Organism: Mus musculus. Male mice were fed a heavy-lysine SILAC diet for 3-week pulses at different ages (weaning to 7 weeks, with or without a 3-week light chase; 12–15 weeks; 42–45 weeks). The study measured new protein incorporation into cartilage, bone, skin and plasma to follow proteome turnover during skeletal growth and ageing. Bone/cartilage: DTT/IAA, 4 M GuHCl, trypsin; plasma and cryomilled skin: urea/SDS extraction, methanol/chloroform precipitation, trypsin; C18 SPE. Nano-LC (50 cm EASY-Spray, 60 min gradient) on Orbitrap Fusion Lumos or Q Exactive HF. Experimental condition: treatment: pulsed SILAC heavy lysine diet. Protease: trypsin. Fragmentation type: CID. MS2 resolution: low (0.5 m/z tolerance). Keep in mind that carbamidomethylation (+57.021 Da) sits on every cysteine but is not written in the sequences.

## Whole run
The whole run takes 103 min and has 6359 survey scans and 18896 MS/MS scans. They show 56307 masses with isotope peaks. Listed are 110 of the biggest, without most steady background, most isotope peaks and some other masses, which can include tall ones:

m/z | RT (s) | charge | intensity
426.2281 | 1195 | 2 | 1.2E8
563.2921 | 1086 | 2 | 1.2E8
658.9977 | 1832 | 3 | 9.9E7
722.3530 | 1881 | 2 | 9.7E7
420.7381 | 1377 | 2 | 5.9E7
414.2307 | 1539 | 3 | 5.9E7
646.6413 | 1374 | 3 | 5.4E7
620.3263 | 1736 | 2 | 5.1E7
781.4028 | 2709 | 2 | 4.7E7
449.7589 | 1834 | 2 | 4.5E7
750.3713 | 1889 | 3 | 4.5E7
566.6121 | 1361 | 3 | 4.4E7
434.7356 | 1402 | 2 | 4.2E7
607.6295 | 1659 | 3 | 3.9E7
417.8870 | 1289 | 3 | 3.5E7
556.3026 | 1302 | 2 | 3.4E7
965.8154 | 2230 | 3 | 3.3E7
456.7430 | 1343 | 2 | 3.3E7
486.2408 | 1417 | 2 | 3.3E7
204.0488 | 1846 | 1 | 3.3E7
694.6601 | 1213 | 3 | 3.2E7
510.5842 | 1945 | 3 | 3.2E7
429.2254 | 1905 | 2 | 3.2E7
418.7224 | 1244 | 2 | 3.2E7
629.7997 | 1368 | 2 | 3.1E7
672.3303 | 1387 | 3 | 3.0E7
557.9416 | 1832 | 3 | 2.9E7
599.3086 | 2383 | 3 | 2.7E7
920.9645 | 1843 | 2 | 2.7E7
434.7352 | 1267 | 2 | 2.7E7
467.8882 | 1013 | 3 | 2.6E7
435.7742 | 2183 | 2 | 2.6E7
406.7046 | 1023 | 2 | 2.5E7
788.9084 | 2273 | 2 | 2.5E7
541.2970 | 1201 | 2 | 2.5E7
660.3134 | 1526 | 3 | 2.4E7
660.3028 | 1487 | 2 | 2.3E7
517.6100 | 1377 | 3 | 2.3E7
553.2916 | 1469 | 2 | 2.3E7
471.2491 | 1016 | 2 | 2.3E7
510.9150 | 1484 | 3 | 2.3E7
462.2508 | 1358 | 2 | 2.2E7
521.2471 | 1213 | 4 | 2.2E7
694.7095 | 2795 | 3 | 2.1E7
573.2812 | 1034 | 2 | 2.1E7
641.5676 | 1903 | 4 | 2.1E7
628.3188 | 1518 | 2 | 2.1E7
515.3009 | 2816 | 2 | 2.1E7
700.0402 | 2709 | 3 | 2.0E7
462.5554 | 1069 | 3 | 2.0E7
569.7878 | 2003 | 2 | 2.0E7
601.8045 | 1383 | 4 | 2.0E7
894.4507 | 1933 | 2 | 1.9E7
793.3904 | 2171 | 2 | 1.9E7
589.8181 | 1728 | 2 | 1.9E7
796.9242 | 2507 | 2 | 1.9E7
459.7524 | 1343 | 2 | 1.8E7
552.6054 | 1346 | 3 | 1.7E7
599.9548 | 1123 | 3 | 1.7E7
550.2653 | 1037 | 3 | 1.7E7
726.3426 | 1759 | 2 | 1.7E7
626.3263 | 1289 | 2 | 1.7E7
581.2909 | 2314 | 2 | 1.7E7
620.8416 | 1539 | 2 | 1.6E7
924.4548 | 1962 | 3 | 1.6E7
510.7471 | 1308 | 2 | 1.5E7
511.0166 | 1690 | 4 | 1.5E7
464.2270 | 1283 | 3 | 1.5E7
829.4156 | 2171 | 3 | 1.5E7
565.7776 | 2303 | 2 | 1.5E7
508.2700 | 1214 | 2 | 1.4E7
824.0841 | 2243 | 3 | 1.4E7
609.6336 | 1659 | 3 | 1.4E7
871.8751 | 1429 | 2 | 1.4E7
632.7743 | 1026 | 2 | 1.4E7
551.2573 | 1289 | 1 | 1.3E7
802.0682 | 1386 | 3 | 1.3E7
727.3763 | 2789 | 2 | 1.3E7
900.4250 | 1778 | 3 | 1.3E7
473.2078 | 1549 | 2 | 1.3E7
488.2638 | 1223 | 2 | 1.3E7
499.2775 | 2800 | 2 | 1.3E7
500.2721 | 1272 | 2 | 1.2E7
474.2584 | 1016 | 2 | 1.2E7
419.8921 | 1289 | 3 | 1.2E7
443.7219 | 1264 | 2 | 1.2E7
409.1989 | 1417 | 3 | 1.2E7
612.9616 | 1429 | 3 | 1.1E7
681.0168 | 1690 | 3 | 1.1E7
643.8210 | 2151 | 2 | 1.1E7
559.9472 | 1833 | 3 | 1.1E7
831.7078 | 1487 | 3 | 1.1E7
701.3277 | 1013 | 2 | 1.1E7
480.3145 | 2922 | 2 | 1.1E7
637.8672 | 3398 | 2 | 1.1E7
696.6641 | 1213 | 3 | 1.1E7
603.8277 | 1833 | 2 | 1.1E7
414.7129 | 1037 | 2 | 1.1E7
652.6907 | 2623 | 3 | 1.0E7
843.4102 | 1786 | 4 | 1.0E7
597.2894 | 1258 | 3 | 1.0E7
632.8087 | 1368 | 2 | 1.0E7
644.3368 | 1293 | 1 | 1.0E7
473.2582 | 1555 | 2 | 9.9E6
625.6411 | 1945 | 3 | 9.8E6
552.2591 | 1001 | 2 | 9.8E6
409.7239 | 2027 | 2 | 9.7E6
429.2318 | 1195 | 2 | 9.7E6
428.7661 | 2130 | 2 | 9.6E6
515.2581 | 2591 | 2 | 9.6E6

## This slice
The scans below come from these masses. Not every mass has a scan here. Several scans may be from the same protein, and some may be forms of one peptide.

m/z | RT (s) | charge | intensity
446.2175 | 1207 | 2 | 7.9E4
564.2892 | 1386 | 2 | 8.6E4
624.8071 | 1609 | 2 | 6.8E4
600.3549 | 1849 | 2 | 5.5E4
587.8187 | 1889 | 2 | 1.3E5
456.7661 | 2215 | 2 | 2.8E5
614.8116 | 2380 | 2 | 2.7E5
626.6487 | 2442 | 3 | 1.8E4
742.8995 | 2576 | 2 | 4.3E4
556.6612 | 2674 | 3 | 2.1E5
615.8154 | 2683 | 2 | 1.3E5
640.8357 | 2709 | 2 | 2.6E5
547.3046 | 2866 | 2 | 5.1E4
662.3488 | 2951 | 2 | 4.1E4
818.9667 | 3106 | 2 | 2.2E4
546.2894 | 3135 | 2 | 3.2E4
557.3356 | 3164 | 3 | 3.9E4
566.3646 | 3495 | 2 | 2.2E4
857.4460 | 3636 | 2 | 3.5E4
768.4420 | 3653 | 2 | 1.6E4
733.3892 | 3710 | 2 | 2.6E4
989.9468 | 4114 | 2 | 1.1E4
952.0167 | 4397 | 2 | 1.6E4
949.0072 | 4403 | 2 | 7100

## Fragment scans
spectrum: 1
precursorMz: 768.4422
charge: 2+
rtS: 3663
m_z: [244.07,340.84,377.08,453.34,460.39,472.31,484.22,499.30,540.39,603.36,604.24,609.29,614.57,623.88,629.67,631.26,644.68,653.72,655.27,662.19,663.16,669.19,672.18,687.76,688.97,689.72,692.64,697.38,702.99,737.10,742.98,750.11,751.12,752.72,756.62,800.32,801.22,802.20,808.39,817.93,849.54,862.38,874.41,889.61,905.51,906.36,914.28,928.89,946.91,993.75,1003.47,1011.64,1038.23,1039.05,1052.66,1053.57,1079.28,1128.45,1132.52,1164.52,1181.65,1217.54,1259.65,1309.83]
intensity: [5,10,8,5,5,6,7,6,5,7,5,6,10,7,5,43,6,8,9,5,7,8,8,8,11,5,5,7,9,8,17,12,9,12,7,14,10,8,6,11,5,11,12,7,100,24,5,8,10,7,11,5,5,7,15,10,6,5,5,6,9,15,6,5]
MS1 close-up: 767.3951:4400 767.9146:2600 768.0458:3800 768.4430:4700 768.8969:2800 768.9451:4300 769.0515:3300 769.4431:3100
Possible peptides:
* ILEQFPGGSIDLLK(+6.02) (fair)
Peak identities: 905.51 -> y9; 631.26 -> b5; 906.36 -> y9 isotope; 1052.66 -> y10; 1053.57 -> y10 isotope; 655.27 -> y12(2+); 702.99 -> y13-18(2+); 603.36 -> a5; 484.22 -> b4; 808.39 -> y8; 1309.83 -> y12; 453.34 -> y9(2+)

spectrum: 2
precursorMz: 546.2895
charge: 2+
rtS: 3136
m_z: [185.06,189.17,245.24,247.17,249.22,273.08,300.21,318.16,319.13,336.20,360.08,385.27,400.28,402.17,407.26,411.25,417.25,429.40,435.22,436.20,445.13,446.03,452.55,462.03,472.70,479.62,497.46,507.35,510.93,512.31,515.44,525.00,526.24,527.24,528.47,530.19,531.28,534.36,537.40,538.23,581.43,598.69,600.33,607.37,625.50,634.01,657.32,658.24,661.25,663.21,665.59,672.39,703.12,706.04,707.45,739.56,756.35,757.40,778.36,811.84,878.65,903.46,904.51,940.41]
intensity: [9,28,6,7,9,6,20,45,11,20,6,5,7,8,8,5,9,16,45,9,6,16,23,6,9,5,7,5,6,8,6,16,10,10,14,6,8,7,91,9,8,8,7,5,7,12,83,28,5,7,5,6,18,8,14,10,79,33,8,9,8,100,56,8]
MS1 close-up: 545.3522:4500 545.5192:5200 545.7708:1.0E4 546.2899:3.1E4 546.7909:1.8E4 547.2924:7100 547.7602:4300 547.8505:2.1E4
Possible peptides:
* STFVLDEFK(+6.02) (firm)
Peak identities: 903.46 -> y7; 537.40 -> precursor-18(2+); 657.32 -> y5; 756.35 -> y6; 904.51 -> y7 isotope; 318.16 -> b3-18; 435.22 -> b4; 757.40 -> y6 isotope; 658.24 -> y5 isotope; 189.17 -> b2; 336.20 -> b3; 300.21 -> y2; 417.25 -> b4-18; 436.20 -> b4 isotope; 407.26 -> a4; 663.21 -> b6; 411.25 -> y3-18

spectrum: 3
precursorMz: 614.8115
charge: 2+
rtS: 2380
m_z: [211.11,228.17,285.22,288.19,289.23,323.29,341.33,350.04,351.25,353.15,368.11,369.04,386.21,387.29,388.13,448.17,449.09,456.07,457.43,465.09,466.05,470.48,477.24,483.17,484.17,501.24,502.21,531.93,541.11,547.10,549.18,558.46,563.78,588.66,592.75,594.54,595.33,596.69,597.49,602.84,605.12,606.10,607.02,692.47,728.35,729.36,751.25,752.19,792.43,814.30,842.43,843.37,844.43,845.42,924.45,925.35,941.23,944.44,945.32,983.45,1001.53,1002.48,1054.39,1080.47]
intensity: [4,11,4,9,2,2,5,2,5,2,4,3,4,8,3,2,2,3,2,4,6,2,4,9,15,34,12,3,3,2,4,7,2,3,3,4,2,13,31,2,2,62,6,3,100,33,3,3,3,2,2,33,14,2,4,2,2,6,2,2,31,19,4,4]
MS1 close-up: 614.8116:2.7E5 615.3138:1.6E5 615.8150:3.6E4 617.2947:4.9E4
Possible peptides:
* LNGTDPEDVIR (firm)
Peak identities: 728.35 -> y6; 606.10 -> precursor-18(2+); 501.24 -> b5; 729.36 -> y6 isotope; 843.37 -> y7; 1001.53 -> y9; 1002.48 -> y9 isotope; 484.17 -> b5-17; 844.43 -> y7 isotope; 228.17 -> b2; 483.17 -> b5-18; 288.19 -> y2; 387.29 -> y3; 558.46 -> y10(2+); 944.44 -> y8; 285.22 -> b3; 924.45 -> b9-17; 386.21 -> b4; 1054.39 -> b10; 368.11 -> b4-18; 211.11 -> b2-17; 945.32 -> y8 isotope; 842.43 -> b8; 925.35 -> b9-17 isotope; 983.45 -> y9-18

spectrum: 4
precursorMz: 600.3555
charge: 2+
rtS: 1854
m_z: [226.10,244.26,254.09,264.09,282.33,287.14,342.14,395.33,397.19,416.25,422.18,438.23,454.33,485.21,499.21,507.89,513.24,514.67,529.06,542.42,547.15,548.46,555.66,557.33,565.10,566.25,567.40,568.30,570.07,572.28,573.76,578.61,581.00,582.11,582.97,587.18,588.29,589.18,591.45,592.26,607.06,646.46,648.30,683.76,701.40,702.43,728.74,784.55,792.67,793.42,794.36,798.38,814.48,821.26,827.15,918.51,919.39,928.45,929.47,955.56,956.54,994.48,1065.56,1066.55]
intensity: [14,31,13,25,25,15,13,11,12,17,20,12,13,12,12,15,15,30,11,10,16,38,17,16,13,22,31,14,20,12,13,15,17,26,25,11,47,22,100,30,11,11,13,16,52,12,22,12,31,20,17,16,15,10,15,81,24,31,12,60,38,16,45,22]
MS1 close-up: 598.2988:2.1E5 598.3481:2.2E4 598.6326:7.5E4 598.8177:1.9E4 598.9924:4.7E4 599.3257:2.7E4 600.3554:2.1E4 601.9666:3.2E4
Possible peptides:
* K(+6.02)ATVNLLGDEK(+6.02) (firm)
Peak identities: 591.45 -> precursor-18(2+); 918.51 -> b9; 1065.56 -> y10; 567.40 -> y5; 282.33 -> y2; 919.39 -> b9 isotope; 1066.55 -> y10 isotope; 994.48 -> y9; 568.30 -> y5 isotope; 454.33 -> y4; 397.19 -> y3

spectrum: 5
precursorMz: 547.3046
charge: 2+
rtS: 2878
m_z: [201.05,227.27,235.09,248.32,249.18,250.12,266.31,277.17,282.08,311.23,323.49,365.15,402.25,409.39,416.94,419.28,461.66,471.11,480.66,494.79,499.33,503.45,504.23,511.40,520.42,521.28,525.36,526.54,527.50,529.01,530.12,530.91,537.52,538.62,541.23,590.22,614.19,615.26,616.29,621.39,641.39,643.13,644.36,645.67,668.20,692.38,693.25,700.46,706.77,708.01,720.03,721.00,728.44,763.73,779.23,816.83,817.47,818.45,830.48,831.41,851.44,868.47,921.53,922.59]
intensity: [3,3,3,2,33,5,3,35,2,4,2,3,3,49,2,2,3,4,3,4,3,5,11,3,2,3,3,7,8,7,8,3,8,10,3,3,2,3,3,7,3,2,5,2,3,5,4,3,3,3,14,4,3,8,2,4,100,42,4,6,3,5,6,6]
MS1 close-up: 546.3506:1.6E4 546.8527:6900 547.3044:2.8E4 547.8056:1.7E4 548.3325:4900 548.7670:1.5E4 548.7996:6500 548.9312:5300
Possible peptides:
* IYPVGYFTK(+6.02) (good)
Peak identities: 817.47 -> y7; 409.39 -> y7(2+); 818.45 -> y7 isotope; 277.17 -> b2; 249.18 -> a2; 538.62 -> precursor-18(2+); 621.39 -> y5

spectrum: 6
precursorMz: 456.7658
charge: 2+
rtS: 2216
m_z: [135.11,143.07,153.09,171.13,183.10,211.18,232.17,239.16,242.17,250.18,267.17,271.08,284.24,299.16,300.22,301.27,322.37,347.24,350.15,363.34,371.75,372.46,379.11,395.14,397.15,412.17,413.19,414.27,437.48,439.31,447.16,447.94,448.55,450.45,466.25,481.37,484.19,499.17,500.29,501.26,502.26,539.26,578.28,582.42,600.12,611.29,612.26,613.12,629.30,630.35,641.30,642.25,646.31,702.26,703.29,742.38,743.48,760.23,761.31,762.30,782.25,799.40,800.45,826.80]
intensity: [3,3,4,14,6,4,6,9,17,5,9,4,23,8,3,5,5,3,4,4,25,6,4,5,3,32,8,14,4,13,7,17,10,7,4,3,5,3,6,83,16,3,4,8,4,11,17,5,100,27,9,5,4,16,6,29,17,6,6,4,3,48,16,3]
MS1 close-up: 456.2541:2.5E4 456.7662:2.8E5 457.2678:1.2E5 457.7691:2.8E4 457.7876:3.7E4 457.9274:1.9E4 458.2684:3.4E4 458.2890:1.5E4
Possible peptides:
* LGIQSFNK(+6.02) (firm)
Peak identities: 629.30 -> y5; 501.26 -> y4; 799.40 -> y7; 412.17 -> b4; 742.38 -> y6 or b7-18; 630.35 -> y5 isotope; 371.75 -> y6(2+); 284.24 -> b3; 242.17 -> y4-18(2+); 447.94 -> precursor-18(2+); 612.26 -> y5-17; 502.26 -> y4 isotope; 800.45 -> y7 isotope; 414.27 -> y3; 171.13 -> b2; 611.29 -> y5-18; 267.17 -> y2; 413.19 -> b4 isotope; 484.19 -> y4-17; 395.14 -> b4-17; 250.18 -> y2-17; 613.12 -> y5-17 isotope; 646.31 -> b6; 143.07 -> a2; 135.11 -> y1-18

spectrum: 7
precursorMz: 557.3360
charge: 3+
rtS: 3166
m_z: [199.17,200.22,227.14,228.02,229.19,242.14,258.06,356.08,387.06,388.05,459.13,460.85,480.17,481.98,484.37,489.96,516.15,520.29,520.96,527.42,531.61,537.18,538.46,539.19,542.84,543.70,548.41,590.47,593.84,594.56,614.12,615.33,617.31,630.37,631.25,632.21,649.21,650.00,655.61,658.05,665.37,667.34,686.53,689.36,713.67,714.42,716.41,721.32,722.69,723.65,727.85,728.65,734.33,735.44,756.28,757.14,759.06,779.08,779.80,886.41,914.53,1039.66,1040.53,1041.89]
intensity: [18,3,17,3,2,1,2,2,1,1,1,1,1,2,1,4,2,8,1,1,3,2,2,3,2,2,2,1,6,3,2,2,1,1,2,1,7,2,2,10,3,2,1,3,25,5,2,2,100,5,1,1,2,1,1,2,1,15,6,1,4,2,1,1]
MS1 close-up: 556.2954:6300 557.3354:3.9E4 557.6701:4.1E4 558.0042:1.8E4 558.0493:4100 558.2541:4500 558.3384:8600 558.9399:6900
Possible peptides:
* ILEQFPGGSIDLLK(+6.02)K(+6.02) (firm)
Peak identities: 722.69 -> y13(2+); 713.67 -> y13-18(2+); 199.17 -> a2; 227.14 -> b2; 779.08 -> y14(2+); 658.05 -> y12(2+); 520.29 -> y10(2+); 593.84 -> y11(2+); 631.25 -> b5

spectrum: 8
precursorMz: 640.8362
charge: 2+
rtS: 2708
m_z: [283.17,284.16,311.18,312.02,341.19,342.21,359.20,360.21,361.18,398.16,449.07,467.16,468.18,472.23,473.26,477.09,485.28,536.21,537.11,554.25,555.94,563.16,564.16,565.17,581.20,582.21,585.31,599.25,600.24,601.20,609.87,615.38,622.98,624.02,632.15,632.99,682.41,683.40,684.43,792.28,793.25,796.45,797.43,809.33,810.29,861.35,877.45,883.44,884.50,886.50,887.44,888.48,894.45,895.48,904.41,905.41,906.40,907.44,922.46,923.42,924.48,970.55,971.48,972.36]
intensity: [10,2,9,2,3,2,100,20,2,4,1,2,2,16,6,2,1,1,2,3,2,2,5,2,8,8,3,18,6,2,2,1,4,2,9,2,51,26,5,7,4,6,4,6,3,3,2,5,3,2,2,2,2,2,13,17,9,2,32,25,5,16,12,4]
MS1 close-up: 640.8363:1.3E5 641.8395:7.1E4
Possible peptides:
* YFSSNPIIPSR (firm)
Peak identities: 359.20 -> y3; 682.41 -> y6; 922.46 -> b8; 683.40 -> y6 isotope; 360.21 -> y3 isotope; 599.25 -> b5; 905.41 -> b8-17; 472.23 -> y4; 970.55 -> y9; 904.41 -> b8-18; 971.48 -> y9 isotope; 283.17 -> a2; 311.18 -> b2; 632.15 -> precursor-18(2+); 906.40 -> b8-17 isotope; 581.20 -> b5-18; 792.28 -> b7-17; 600.24 -> b5 isotope; 809.33 -> b7; 473.26 -> y4 isotope; 796.45 -> y7; 883.44 -> y8; 398.16 -> b3; 793.25 -> b7-17 isotope; 797.43 -> y7 isotope; 341.19 -> y3-18; 585.31 -> y5; 810.29 -> b7 isotope; 884.50 -> y8 isotope; 467.16 -> b4-18; 894.45 -> a8

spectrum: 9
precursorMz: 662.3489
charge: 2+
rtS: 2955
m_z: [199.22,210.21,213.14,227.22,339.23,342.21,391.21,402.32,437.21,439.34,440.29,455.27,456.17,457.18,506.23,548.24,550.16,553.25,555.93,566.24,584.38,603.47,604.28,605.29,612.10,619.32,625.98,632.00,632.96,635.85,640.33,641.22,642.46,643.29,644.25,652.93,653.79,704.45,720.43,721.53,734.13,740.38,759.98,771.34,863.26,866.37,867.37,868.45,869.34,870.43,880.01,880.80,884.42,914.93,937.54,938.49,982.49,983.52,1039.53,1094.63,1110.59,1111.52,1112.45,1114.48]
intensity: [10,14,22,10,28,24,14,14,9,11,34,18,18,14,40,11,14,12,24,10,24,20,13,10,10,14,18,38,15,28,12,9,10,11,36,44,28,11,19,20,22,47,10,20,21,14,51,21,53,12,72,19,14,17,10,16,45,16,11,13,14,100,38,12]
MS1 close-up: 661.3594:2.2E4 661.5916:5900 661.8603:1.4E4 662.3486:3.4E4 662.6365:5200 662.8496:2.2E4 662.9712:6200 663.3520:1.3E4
Possible peptides:
* VIELENWTEGK(+6.02) (firm)
Peak identities: 1111.52 -> y9; 869.34 -> y7; 740.38 -> y6; 982.49 -> y8; 652.93 -> precursor-18(2+); 1112.45 -> y9 isotope; 440.29 -> y4; 339.23 -> y3; 584.38 -> b5; 342.21 -> b3; 213.14 -> b2; 455.27 -> b4; 983.52 -> y8 isotope; 866.37 -> b7-18; 884.42 -> b7; 210.21 -> y2; 1114.48 -> b9; 870.43 -> y7 isotope; 566.24 -> b5-18; 437.21 -> b4-18

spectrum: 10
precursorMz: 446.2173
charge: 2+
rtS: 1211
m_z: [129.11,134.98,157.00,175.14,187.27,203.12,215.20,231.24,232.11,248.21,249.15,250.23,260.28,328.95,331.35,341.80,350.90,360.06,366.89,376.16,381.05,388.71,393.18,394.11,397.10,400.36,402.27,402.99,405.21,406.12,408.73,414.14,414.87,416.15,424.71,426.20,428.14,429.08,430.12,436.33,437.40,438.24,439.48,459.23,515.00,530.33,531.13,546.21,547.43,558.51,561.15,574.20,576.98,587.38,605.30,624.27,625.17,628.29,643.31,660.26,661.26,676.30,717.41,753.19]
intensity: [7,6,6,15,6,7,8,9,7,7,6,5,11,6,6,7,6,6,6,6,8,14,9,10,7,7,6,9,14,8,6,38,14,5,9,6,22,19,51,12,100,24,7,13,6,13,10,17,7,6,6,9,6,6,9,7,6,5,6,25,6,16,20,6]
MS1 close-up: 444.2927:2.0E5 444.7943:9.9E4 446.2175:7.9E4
Possible peptides:
* SSGNSGGLGR (firm)
Peak identities: 437.40 -> precursor-18(2+); 660.26 -> y7 or b8; 717.41 -> y8 or b9; 546.21 -> y6; 175.14 -> y1 or b2; 405.21 -> a5; 459.23 -> y5; 402.99 -> y9(2+); 402.27 -> y4; 416.15 -> b5-17

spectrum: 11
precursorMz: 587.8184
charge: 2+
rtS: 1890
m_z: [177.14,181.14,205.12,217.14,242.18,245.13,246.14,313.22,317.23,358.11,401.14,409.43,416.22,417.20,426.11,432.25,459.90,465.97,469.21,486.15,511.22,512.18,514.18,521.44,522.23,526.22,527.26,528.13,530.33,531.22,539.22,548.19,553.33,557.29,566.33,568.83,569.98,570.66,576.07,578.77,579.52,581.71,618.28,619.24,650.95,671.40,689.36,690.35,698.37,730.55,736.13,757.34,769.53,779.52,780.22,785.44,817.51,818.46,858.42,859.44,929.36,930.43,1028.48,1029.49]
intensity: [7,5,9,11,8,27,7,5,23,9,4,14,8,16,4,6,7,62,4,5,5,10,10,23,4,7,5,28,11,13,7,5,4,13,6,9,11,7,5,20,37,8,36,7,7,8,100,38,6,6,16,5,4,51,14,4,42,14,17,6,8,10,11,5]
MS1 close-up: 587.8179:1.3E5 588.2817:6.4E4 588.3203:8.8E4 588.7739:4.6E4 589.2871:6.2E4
Possible peptides:
* DELKASVDAVK (firm)
Peak identities: 689.36 -> y7; 465.97 -> y9(2+); 817.51 -> y8; 690.35 -> y7 isotope; 618.28 -> y6; 245.13 -> b2; 521.44 -> y10-18(2+); 317.23 -> y3; 578.77 -> precursor-18(2+); 858.42 -> b8; 818.46 -> y8 isotope; 409.43 -> y8(2+); 531.22 -> y5; 557.29 -> b5; 217.14 -> a2; 1028.48 -> b10; 530.33 -> y10(2+); 930.43 -> y9; 358.11 -> b3; 929.36 -> b9; 671.40 -> y7-18; 246.14 -> y2; 619.24 -> y6 isotope; 539.22 -> b5-18; 859.44 -> b8 isotope; 432.25 -> y4; 486.15 -> b4; 1029.49 -> b10 isotope; 469.21 -> b4-17

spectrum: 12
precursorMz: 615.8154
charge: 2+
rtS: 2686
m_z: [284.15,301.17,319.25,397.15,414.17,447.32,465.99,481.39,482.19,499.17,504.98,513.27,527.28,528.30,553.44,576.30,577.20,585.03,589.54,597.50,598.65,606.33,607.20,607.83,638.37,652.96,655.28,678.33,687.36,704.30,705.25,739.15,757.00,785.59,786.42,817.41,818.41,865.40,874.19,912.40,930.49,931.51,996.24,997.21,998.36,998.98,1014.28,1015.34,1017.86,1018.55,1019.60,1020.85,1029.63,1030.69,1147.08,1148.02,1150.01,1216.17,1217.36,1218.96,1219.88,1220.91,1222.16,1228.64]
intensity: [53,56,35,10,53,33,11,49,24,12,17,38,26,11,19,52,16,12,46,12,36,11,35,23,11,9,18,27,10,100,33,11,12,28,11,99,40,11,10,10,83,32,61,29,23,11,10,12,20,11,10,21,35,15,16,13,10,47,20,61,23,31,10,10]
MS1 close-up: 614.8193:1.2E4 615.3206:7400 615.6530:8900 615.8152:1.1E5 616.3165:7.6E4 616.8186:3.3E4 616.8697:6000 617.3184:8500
Possible peptides:
* WNLLQEQGSR (firm)
Peak identities: 704.30 -> y6; 817.41 -> y7; 930.49 -> y8; 301.17 -> b2; 414.17 -> b3; 284.15 -> b2-17; 576.30 -> y5; 818.41 -> y7 isotope; 607.20 -> precursor-18(2+); 319.25 -> y3; 447.32 -> y4; 705.25 -> y6 isotope; 931.51 -> y8 isotope; 527.28 -> b4; 655.28 -> b5; 577.20 -> y5 isotope; 465.99 -> y8(2+); 638.37 -> b5-17; 528.30 -> b4 isotope; 687.36 -> y6-17; 397.15 -> b3-17; 912.40 -> b7

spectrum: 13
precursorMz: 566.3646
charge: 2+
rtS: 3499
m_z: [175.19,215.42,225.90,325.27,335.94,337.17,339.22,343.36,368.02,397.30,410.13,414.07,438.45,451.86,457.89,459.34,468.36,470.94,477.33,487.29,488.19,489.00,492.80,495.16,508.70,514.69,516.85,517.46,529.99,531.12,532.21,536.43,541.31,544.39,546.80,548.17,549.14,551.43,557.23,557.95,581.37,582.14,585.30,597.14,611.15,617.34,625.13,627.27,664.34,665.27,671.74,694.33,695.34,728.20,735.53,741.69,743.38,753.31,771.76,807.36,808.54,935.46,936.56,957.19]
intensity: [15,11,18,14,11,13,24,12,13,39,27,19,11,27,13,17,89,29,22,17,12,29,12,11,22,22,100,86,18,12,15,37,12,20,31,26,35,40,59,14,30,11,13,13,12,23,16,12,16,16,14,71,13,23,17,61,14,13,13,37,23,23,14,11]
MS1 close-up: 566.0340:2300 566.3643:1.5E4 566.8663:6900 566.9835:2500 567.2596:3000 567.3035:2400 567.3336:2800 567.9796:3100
Possible peptides:
* VPQLLIAPFK(+6.02) (firm)
Peak identities: 516.85 -> y9(2+); 468.36 -> y4; 694.33 -> y6; 557.23 -> precursor-18(2+); 551.43 -> b5; 397.30 -> y3; 807.36 -> y7; 581.37 -> y5; 935.46 -> y8; 808.54 -> y7 isotope; 735.53 -> b7; 664.34 -> b6; 325.27 -> b3; 936.56 -> y8 isotope; 695.34 -> y6 isotope; 438.45 -> b4

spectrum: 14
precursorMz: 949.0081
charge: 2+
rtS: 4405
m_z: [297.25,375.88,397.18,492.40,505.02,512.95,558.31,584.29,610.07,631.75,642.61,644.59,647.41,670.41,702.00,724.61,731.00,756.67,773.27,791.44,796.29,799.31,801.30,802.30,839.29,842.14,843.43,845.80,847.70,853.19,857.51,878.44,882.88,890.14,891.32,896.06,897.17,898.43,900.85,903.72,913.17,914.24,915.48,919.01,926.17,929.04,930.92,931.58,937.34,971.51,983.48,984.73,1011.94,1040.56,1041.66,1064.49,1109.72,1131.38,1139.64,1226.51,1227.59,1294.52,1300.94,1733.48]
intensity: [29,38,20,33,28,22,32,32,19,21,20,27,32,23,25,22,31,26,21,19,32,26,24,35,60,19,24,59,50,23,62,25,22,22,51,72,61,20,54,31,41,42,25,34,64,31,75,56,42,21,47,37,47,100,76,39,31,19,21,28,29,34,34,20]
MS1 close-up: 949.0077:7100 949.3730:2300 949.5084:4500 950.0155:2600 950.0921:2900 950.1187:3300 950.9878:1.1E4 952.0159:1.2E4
Possible peptides:
* DVLETLWGGPANLEAIAK (firm)
Peak identities: 1040.56 -> y11; 1041.66 -> y11 isotope; 857.51 -> b7; 839.29 -> b7-18; 891.32 -> y17(2+); 983.48 -> y10; 914.24 -> b8; 492.40 -> y10(2+); 558.31 -> b5; 1226.51 -> y12; 644.59 -> y6; 670.41 -> y13(2+); 971.51 -> b9; 1139.64 -> b11; 842.14 -> y16(2+)

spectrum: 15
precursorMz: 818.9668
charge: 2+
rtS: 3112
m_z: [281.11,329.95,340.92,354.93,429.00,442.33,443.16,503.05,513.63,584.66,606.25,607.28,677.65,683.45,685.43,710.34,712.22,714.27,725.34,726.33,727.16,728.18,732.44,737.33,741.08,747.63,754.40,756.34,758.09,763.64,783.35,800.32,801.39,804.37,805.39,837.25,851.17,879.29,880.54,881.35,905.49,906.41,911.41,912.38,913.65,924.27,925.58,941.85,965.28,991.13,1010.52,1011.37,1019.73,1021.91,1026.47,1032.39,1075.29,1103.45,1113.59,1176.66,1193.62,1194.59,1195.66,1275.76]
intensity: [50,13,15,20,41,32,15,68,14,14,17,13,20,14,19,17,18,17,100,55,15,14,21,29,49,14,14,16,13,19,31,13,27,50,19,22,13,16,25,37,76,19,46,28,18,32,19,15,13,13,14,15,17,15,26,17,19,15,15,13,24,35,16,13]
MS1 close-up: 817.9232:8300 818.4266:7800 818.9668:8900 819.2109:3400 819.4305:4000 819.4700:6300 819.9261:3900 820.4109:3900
Possible peptides:
* YVVVTGITPTPLGEGK(+6.02) (fair)
Peak identities: 905.49 -> y9; 804.37 -> y8; 732.44 -> b7; 906.41 -> y9 isotope; 805.39 -> y8 isotope; 606.25 -> y6; 714.27 -> b7-18; 1176.66 -> y12; 1275.76 -> y13

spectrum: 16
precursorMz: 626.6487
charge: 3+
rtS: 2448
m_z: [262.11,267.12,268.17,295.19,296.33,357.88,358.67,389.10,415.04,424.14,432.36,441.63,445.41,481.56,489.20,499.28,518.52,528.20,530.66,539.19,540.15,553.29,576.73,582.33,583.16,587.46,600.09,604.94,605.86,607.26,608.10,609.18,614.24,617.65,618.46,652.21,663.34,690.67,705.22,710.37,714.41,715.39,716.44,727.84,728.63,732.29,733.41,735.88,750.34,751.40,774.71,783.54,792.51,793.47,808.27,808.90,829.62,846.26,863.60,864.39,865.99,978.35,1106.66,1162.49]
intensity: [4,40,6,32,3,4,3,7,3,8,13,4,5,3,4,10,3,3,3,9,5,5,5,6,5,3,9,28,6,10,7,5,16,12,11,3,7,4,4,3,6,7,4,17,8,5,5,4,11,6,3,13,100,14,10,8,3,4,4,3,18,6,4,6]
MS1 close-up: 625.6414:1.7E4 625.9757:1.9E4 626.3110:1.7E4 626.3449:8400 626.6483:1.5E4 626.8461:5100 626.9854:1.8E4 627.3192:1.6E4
Possible peptides:
* FFEEVNDPAK(+6.02)NDALEK(+6.02) (firm)
Peak identities: 792.51 -> y14(2+); 267.12 -> a2; 295.19 -> b2; 604.94 -> y11-18(2+); 865.99 -> y15(2+); 727.84 -> y13(2+); 614.24 -> y11(2+); 783.54 -> y14-18(2+); 499.28 -> y9(2+); 424.14 -> b3; 663.34 -> y12(2+); 978.35 -> b8; 553.29 -> b4; 829.62 -> y7; 652.21 -> b5

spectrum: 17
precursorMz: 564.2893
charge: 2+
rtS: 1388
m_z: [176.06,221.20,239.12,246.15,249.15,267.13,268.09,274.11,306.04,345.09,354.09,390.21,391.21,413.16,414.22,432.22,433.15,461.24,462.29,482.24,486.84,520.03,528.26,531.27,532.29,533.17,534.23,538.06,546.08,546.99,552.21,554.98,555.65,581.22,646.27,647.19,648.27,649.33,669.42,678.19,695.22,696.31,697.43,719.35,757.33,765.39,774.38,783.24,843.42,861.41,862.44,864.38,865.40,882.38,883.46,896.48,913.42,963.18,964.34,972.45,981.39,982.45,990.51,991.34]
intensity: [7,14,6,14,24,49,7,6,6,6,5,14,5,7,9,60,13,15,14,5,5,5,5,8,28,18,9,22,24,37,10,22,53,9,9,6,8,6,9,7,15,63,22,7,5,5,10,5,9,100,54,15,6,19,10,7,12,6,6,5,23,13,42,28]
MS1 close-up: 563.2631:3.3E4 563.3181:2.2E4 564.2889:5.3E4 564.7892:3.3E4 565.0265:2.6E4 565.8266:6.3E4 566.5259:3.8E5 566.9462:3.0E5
Possible peptides:
* HESQVDSVVK (firm)
Peak identities: 861.41 -> y8; 696.31 -> b6; 432.22 -> y4; 862.44 -> y8 isotope; 555.65 -> precursor-18(2+); 267.13 -> b2; 990.51 -> y9; 991.34 -> y9 isotope; 249.15 -> b2-18; 981.39 -> b9; 697.43 -> b6 isotope; 882.38 -> b8; 864.38 -> b8-18; 246.15 -> y2; 982.45 -> b9 isotope; 433.15 -> y4 isotope; 883.46 -> b8 isotope; 774.38 -> y7; 581.22 -> b5; 414.22 -> y4-18; 843.42 -> y8-18; 646.27 -> y6; 678.19 -> b6-18; 239.12 -> a2; 345.09 -> y3; 274.11 -> y5(2+); 765.39 -> b7-18; 783.24 -> b7; 354.09 -> b3; 482.24 -> b4; 972.45 -> y9-18; 757.33 -> y7-17

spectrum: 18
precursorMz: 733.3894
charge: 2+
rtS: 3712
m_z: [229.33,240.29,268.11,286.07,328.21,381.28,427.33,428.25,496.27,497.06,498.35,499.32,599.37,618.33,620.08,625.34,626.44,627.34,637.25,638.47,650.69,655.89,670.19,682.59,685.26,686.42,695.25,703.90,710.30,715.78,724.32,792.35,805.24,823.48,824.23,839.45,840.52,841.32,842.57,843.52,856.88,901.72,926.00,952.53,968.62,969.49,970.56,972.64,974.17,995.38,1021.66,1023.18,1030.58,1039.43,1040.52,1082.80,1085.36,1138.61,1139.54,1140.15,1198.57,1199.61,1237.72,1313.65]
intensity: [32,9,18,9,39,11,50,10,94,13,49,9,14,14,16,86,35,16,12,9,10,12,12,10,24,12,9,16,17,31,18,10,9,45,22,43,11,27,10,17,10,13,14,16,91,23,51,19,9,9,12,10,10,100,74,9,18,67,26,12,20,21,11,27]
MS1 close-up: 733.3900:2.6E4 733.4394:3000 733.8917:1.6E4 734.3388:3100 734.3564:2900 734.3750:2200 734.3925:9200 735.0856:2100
Possible peptides:
* DIVVAETLEDLDK(+6.02) (firm)
Peak identities: 1039.43 -> y9; 496.27 -> y4; 968.62 -> y8; 625.34 -> y5; 1040.52 -> y9 isotope; 1138.61 -> y10; 970.56 -> b9; 427.33 -> b4; 498.35 -> b5; 823.48 -> b8-18; 839.45 -> y7; 328.21 -> b3; 626.44 -> y5 isotope; 229.33 -> b2; 1313.65 -> b12; 1139.54 -> y10 isotope; 969.49 -> y8 isotope; 1198.57 -> b11; 724.32 -> precursor-18(2+); 268.11 -> y2; 710.30 -> b7-18; 952.53 -> b9-18; 599.37 -> a6; 840.52 -> y7 isotope; 381.28 -> y3; 1237.72 -> y11; 428.25 -> b4 isotope; 499.32 -> b5 isotope

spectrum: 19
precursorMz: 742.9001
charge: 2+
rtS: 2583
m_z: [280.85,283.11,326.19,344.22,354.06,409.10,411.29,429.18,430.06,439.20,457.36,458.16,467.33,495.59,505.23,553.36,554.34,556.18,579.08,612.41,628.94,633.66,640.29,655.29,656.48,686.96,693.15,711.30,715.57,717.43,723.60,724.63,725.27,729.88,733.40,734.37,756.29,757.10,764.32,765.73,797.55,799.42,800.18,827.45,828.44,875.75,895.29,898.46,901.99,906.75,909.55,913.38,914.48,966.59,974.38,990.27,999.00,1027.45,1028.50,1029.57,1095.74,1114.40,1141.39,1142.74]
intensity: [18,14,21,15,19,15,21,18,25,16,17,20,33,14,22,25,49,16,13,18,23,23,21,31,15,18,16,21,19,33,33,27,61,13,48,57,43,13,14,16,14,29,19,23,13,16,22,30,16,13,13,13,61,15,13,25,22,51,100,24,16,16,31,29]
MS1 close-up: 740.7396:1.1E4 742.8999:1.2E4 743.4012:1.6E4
Possible peptides:
* ETLLNSATTSLNSK(+6.02) (firm)
Peak identities: 1028.50 -> y10; 914.48 -> y9; 554.34 -> y5; 733.40 -> precursor-18(2+); 756.29 -> y7; 467.33 -> y4; 655.29 -> y6; 553.36 -> b5-18; 1029.57 -> y10 isotope; 827.45 -> y8; 326.19 -> b3-18; 711.30 -> b7-18; 640.29 -> b6-18; 354.06 -> y3; 429.18 -> a4; 457.36 -> b4; 439.20 -> b4-18; 656.48 -> y6 isotope; 344.22 -> b3; 828.44 -> y8 isotope; 913.38 -> b9-18; 757.10 -> y7 isotope

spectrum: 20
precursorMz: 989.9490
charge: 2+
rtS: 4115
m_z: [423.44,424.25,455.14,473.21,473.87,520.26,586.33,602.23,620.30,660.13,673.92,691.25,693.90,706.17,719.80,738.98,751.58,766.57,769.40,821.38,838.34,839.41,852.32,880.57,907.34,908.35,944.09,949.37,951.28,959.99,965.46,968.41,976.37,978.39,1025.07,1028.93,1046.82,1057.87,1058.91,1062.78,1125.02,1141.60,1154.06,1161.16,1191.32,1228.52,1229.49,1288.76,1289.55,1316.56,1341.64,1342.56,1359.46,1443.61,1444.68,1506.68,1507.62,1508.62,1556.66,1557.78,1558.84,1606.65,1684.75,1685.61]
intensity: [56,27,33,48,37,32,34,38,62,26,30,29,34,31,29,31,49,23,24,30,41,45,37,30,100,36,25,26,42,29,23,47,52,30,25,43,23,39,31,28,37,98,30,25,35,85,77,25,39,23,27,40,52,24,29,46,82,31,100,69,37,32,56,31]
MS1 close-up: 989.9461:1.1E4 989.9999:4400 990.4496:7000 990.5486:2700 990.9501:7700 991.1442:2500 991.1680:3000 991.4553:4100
Possible peptides:
* ATSNVFAM(+15.99)FDQSQIQEF (firm)
Peak identities: 1556.66 -> b14; 1141.60 -> y9; 1228.52 -> b11; 1229.49 -> b11 isotope; 1557.78 -> b14 isotope; 620.30 -> b6; 1684.75 -> b15; 1359.46 -> y11; 473.21 -> b5; 1506.68 -> y12; 838.34 -> b8; 602.23 -> b6-18; 455.14 -> b5-18; 1685.61 -> b15 isotope; 821.38 -> b8-17; 691.25 -> b7; 1341.64 -> y11-18; 1443.61 -> b13

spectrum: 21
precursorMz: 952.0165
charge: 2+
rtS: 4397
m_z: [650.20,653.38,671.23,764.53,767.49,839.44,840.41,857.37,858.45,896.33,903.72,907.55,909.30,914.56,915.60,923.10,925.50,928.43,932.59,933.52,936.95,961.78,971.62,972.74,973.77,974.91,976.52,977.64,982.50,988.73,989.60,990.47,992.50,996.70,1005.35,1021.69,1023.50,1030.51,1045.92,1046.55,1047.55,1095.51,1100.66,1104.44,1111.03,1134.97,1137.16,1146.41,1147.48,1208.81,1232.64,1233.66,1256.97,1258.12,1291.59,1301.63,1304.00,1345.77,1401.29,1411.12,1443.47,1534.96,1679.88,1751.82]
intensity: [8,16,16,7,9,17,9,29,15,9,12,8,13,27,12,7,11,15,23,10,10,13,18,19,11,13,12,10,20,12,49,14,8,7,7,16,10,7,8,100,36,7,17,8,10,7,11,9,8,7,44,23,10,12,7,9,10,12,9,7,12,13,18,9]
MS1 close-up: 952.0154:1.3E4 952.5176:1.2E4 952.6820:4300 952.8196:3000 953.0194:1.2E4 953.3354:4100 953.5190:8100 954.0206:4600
Compared with scan 14, the neutral mass is about 6.02 Da heavier. The peaks in common include that scan's b7 and b8. Shifted by that mass: scan 14's y6 to 650.20, y10 to 989.60, y11 to 1046.55, y12 to 1232.64.
Possible peptides:
* DVLETLWGGPANLEAIAK(+6.02) (good)
Peak identities: 1046.55 -> y11; 989.60 -> y10; 1232.64 -> y12; 1047.55 -> y11 isotope; 857.37 -> b7; 914.56 -> b8; 1233.66 -> y12 isotope; 932.59 -> y9; 971.62 -> b9 or y10-18; 1679.88 -> b16; 839.44 -> b7-18; 653.38 -> b6-18; 671.23 -> b6; 858.45 -> b7 isotope; 990.47 -> y10 isotope; 1345.77 -> y13; 915.60 -> b8 isotope; 933.52 -> y9 isotope; 896.33 -> b8-18; 840.41 -> b7-18 isotope; 650.20 -> y6; 764.53 -> y7

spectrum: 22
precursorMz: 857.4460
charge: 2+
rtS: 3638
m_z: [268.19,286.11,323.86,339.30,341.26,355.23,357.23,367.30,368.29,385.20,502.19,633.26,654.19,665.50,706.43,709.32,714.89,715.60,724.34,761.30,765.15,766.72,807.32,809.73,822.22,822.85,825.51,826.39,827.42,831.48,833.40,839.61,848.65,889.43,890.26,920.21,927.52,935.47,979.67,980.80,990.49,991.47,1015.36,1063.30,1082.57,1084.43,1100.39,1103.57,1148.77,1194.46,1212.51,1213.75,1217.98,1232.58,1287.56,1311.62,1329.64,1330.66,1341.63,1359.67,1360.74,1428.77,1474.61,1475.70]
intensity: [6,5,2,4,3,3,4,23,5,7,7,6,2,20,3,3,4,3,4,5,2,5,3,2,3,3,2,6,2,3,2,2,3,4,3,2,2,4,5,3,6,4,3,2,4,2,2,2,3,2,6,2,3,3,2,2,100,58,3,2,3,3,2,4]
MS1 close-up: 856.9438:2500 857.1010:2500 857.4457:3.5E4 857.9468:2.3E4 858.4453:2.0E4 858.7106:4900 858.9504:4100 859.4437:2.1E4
Possible peptides:
* ALTVPELTQQMFDSK(+6.02) (firm)
Peak identities: 1329.64 -> y11; 1330.66 -> y11 isotope; 367.30 -> b4-18; 665.50 -> y11(2+); 385.20 -> b4; 502.19 -> y4; 990.49 -> y8; 268.19 -> b3-18; 1212.51 -> b11; 633.26 -> y5; 368.29 -> b4-18 isotope; 761.30 -> y6; 286.11 -> b3; 991.47 -> y8 isotope; 889.43 -> y7; 935.47 -> b9-18; 714.89 -> y12(2+); 357.23 -> a4; 724.34 -> b7; 1428.77 -> y12; 355.23 -> y3; 706.43 -> b7-18; 807.32 -> b8-18; 1341.63 -> b12-18; 1232.58 -> y10; 890.26 -> y7 isotope; 825.51 -> b8; 1103.57 -> y9; 1311.62 -> y11-18; 1474.61 -> b13; 1359.67 -> b12

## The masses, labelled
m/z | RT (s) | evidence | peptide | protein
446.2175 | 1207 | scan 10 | SSGNSGGLGR | Krt75 (or a close relative)
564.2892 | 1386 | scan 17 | HESQVDSVVK | Reep5
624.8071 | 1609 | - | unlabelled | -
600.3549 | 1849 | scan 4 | K(+6.02)ATVNLLGDEK(+6.02) | Reep5
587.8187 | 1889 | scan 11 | DELKASVDAVK | Col6a1
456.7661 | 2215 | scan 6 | LGIQSFNK(+6.02) | Cd34
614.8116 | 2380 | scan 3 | LNGTDPEDVIR | Myl12b (or a close relative)
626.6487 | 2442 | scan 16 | FFEEVNDPAK(+6.02)NDALEK(+6.02) | Acadvl
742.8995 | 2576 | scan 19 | ETLLNSATTSLNSK(+6.02) | Cct4
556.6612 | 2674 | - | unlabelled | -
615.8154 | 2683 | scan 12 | WNLLQEQGSR | Krt75 (or a close relative)
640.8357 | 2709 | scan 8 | YFSSNPIIPSR | Cdsn
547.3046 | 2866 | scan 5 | IYPVGYFTK(+6.02) | Cdsn
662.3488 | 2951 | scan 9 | VIELENWTEGK(+6.02) | Echdc1
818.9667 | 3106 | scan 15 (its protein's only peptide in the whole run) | YVVVTGITPTPLGEGK(+6.02) (uncertain) | Mthfd1, if the peptide is right (rests on one peptide)
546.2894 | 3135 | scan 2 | STFVLDEFK(+6.02) | Eef1g
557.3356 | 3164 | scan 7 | ILEQFPGGSIDLLK(+6.02)K(+6.02) | Echdc1
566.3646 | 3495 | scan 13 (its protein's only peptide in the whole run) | VPQLLIAPFK(+6.02) | P4ha2 (rests on one peptide)
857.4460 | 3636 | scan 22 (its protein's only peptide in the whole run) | ALTVPELTQQMFDSK(+6.02) | Tubb2a (or a close relative) (rests on one peptide)
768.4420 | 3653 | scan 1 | ILEQFPGGSIDLLK(+6.02) (uncertain) | Echdc1, if the peptide is right
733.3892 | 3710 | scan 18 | DIVVAETLEDLDK(+6.02) | Rcn3
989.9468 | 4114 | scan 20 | ATSNVFAM(+15.99)FDQSQIQEF | Myl12b (or a close relative)
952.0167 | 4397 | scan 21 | DVLETLWGGPANLEAIAK(+6.02) | Echdc1
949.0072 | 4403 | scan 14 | DVLETLWGGPANLEAIAK | Echdc1

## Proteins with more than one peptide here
- Scans 3 and 20: 2 peptides of Myosin regulatory light chain 12B (Myl12b, Q3THE2). These scans cover residues 18-34 and 94-104 of its 172 residues. Each could also come from a close relative.
- Scans 4 and 17: 2 peptides of Receptor expression-enhancing protein (Reep5, G3X8R0). These scans cover residues 148-157 and 176-186 of its 189 residues.
- Scans 5 and 8: 2 peptides of Corneodesmosin (Cdsn, Q7TPC1). These scans cover residues 345-353 and 377-387 of its 561 residues.
- Scans 7, 9, 14 and 21: 3 peptides of Ethylmalonyl-CoA decarboxylase (Echdc1, Q9D9V3). These scans cover residues 61-75, 105-115 and 299-316 of its 322 residues. Scan 1 may belong here too.
- Scans 10 and 12: 2 peptides of Keratin, type II cytoskeletal 75 (Krt75, Q8BGZ7). These scans cover residues 40-49 and 182-191 of its 551 residues.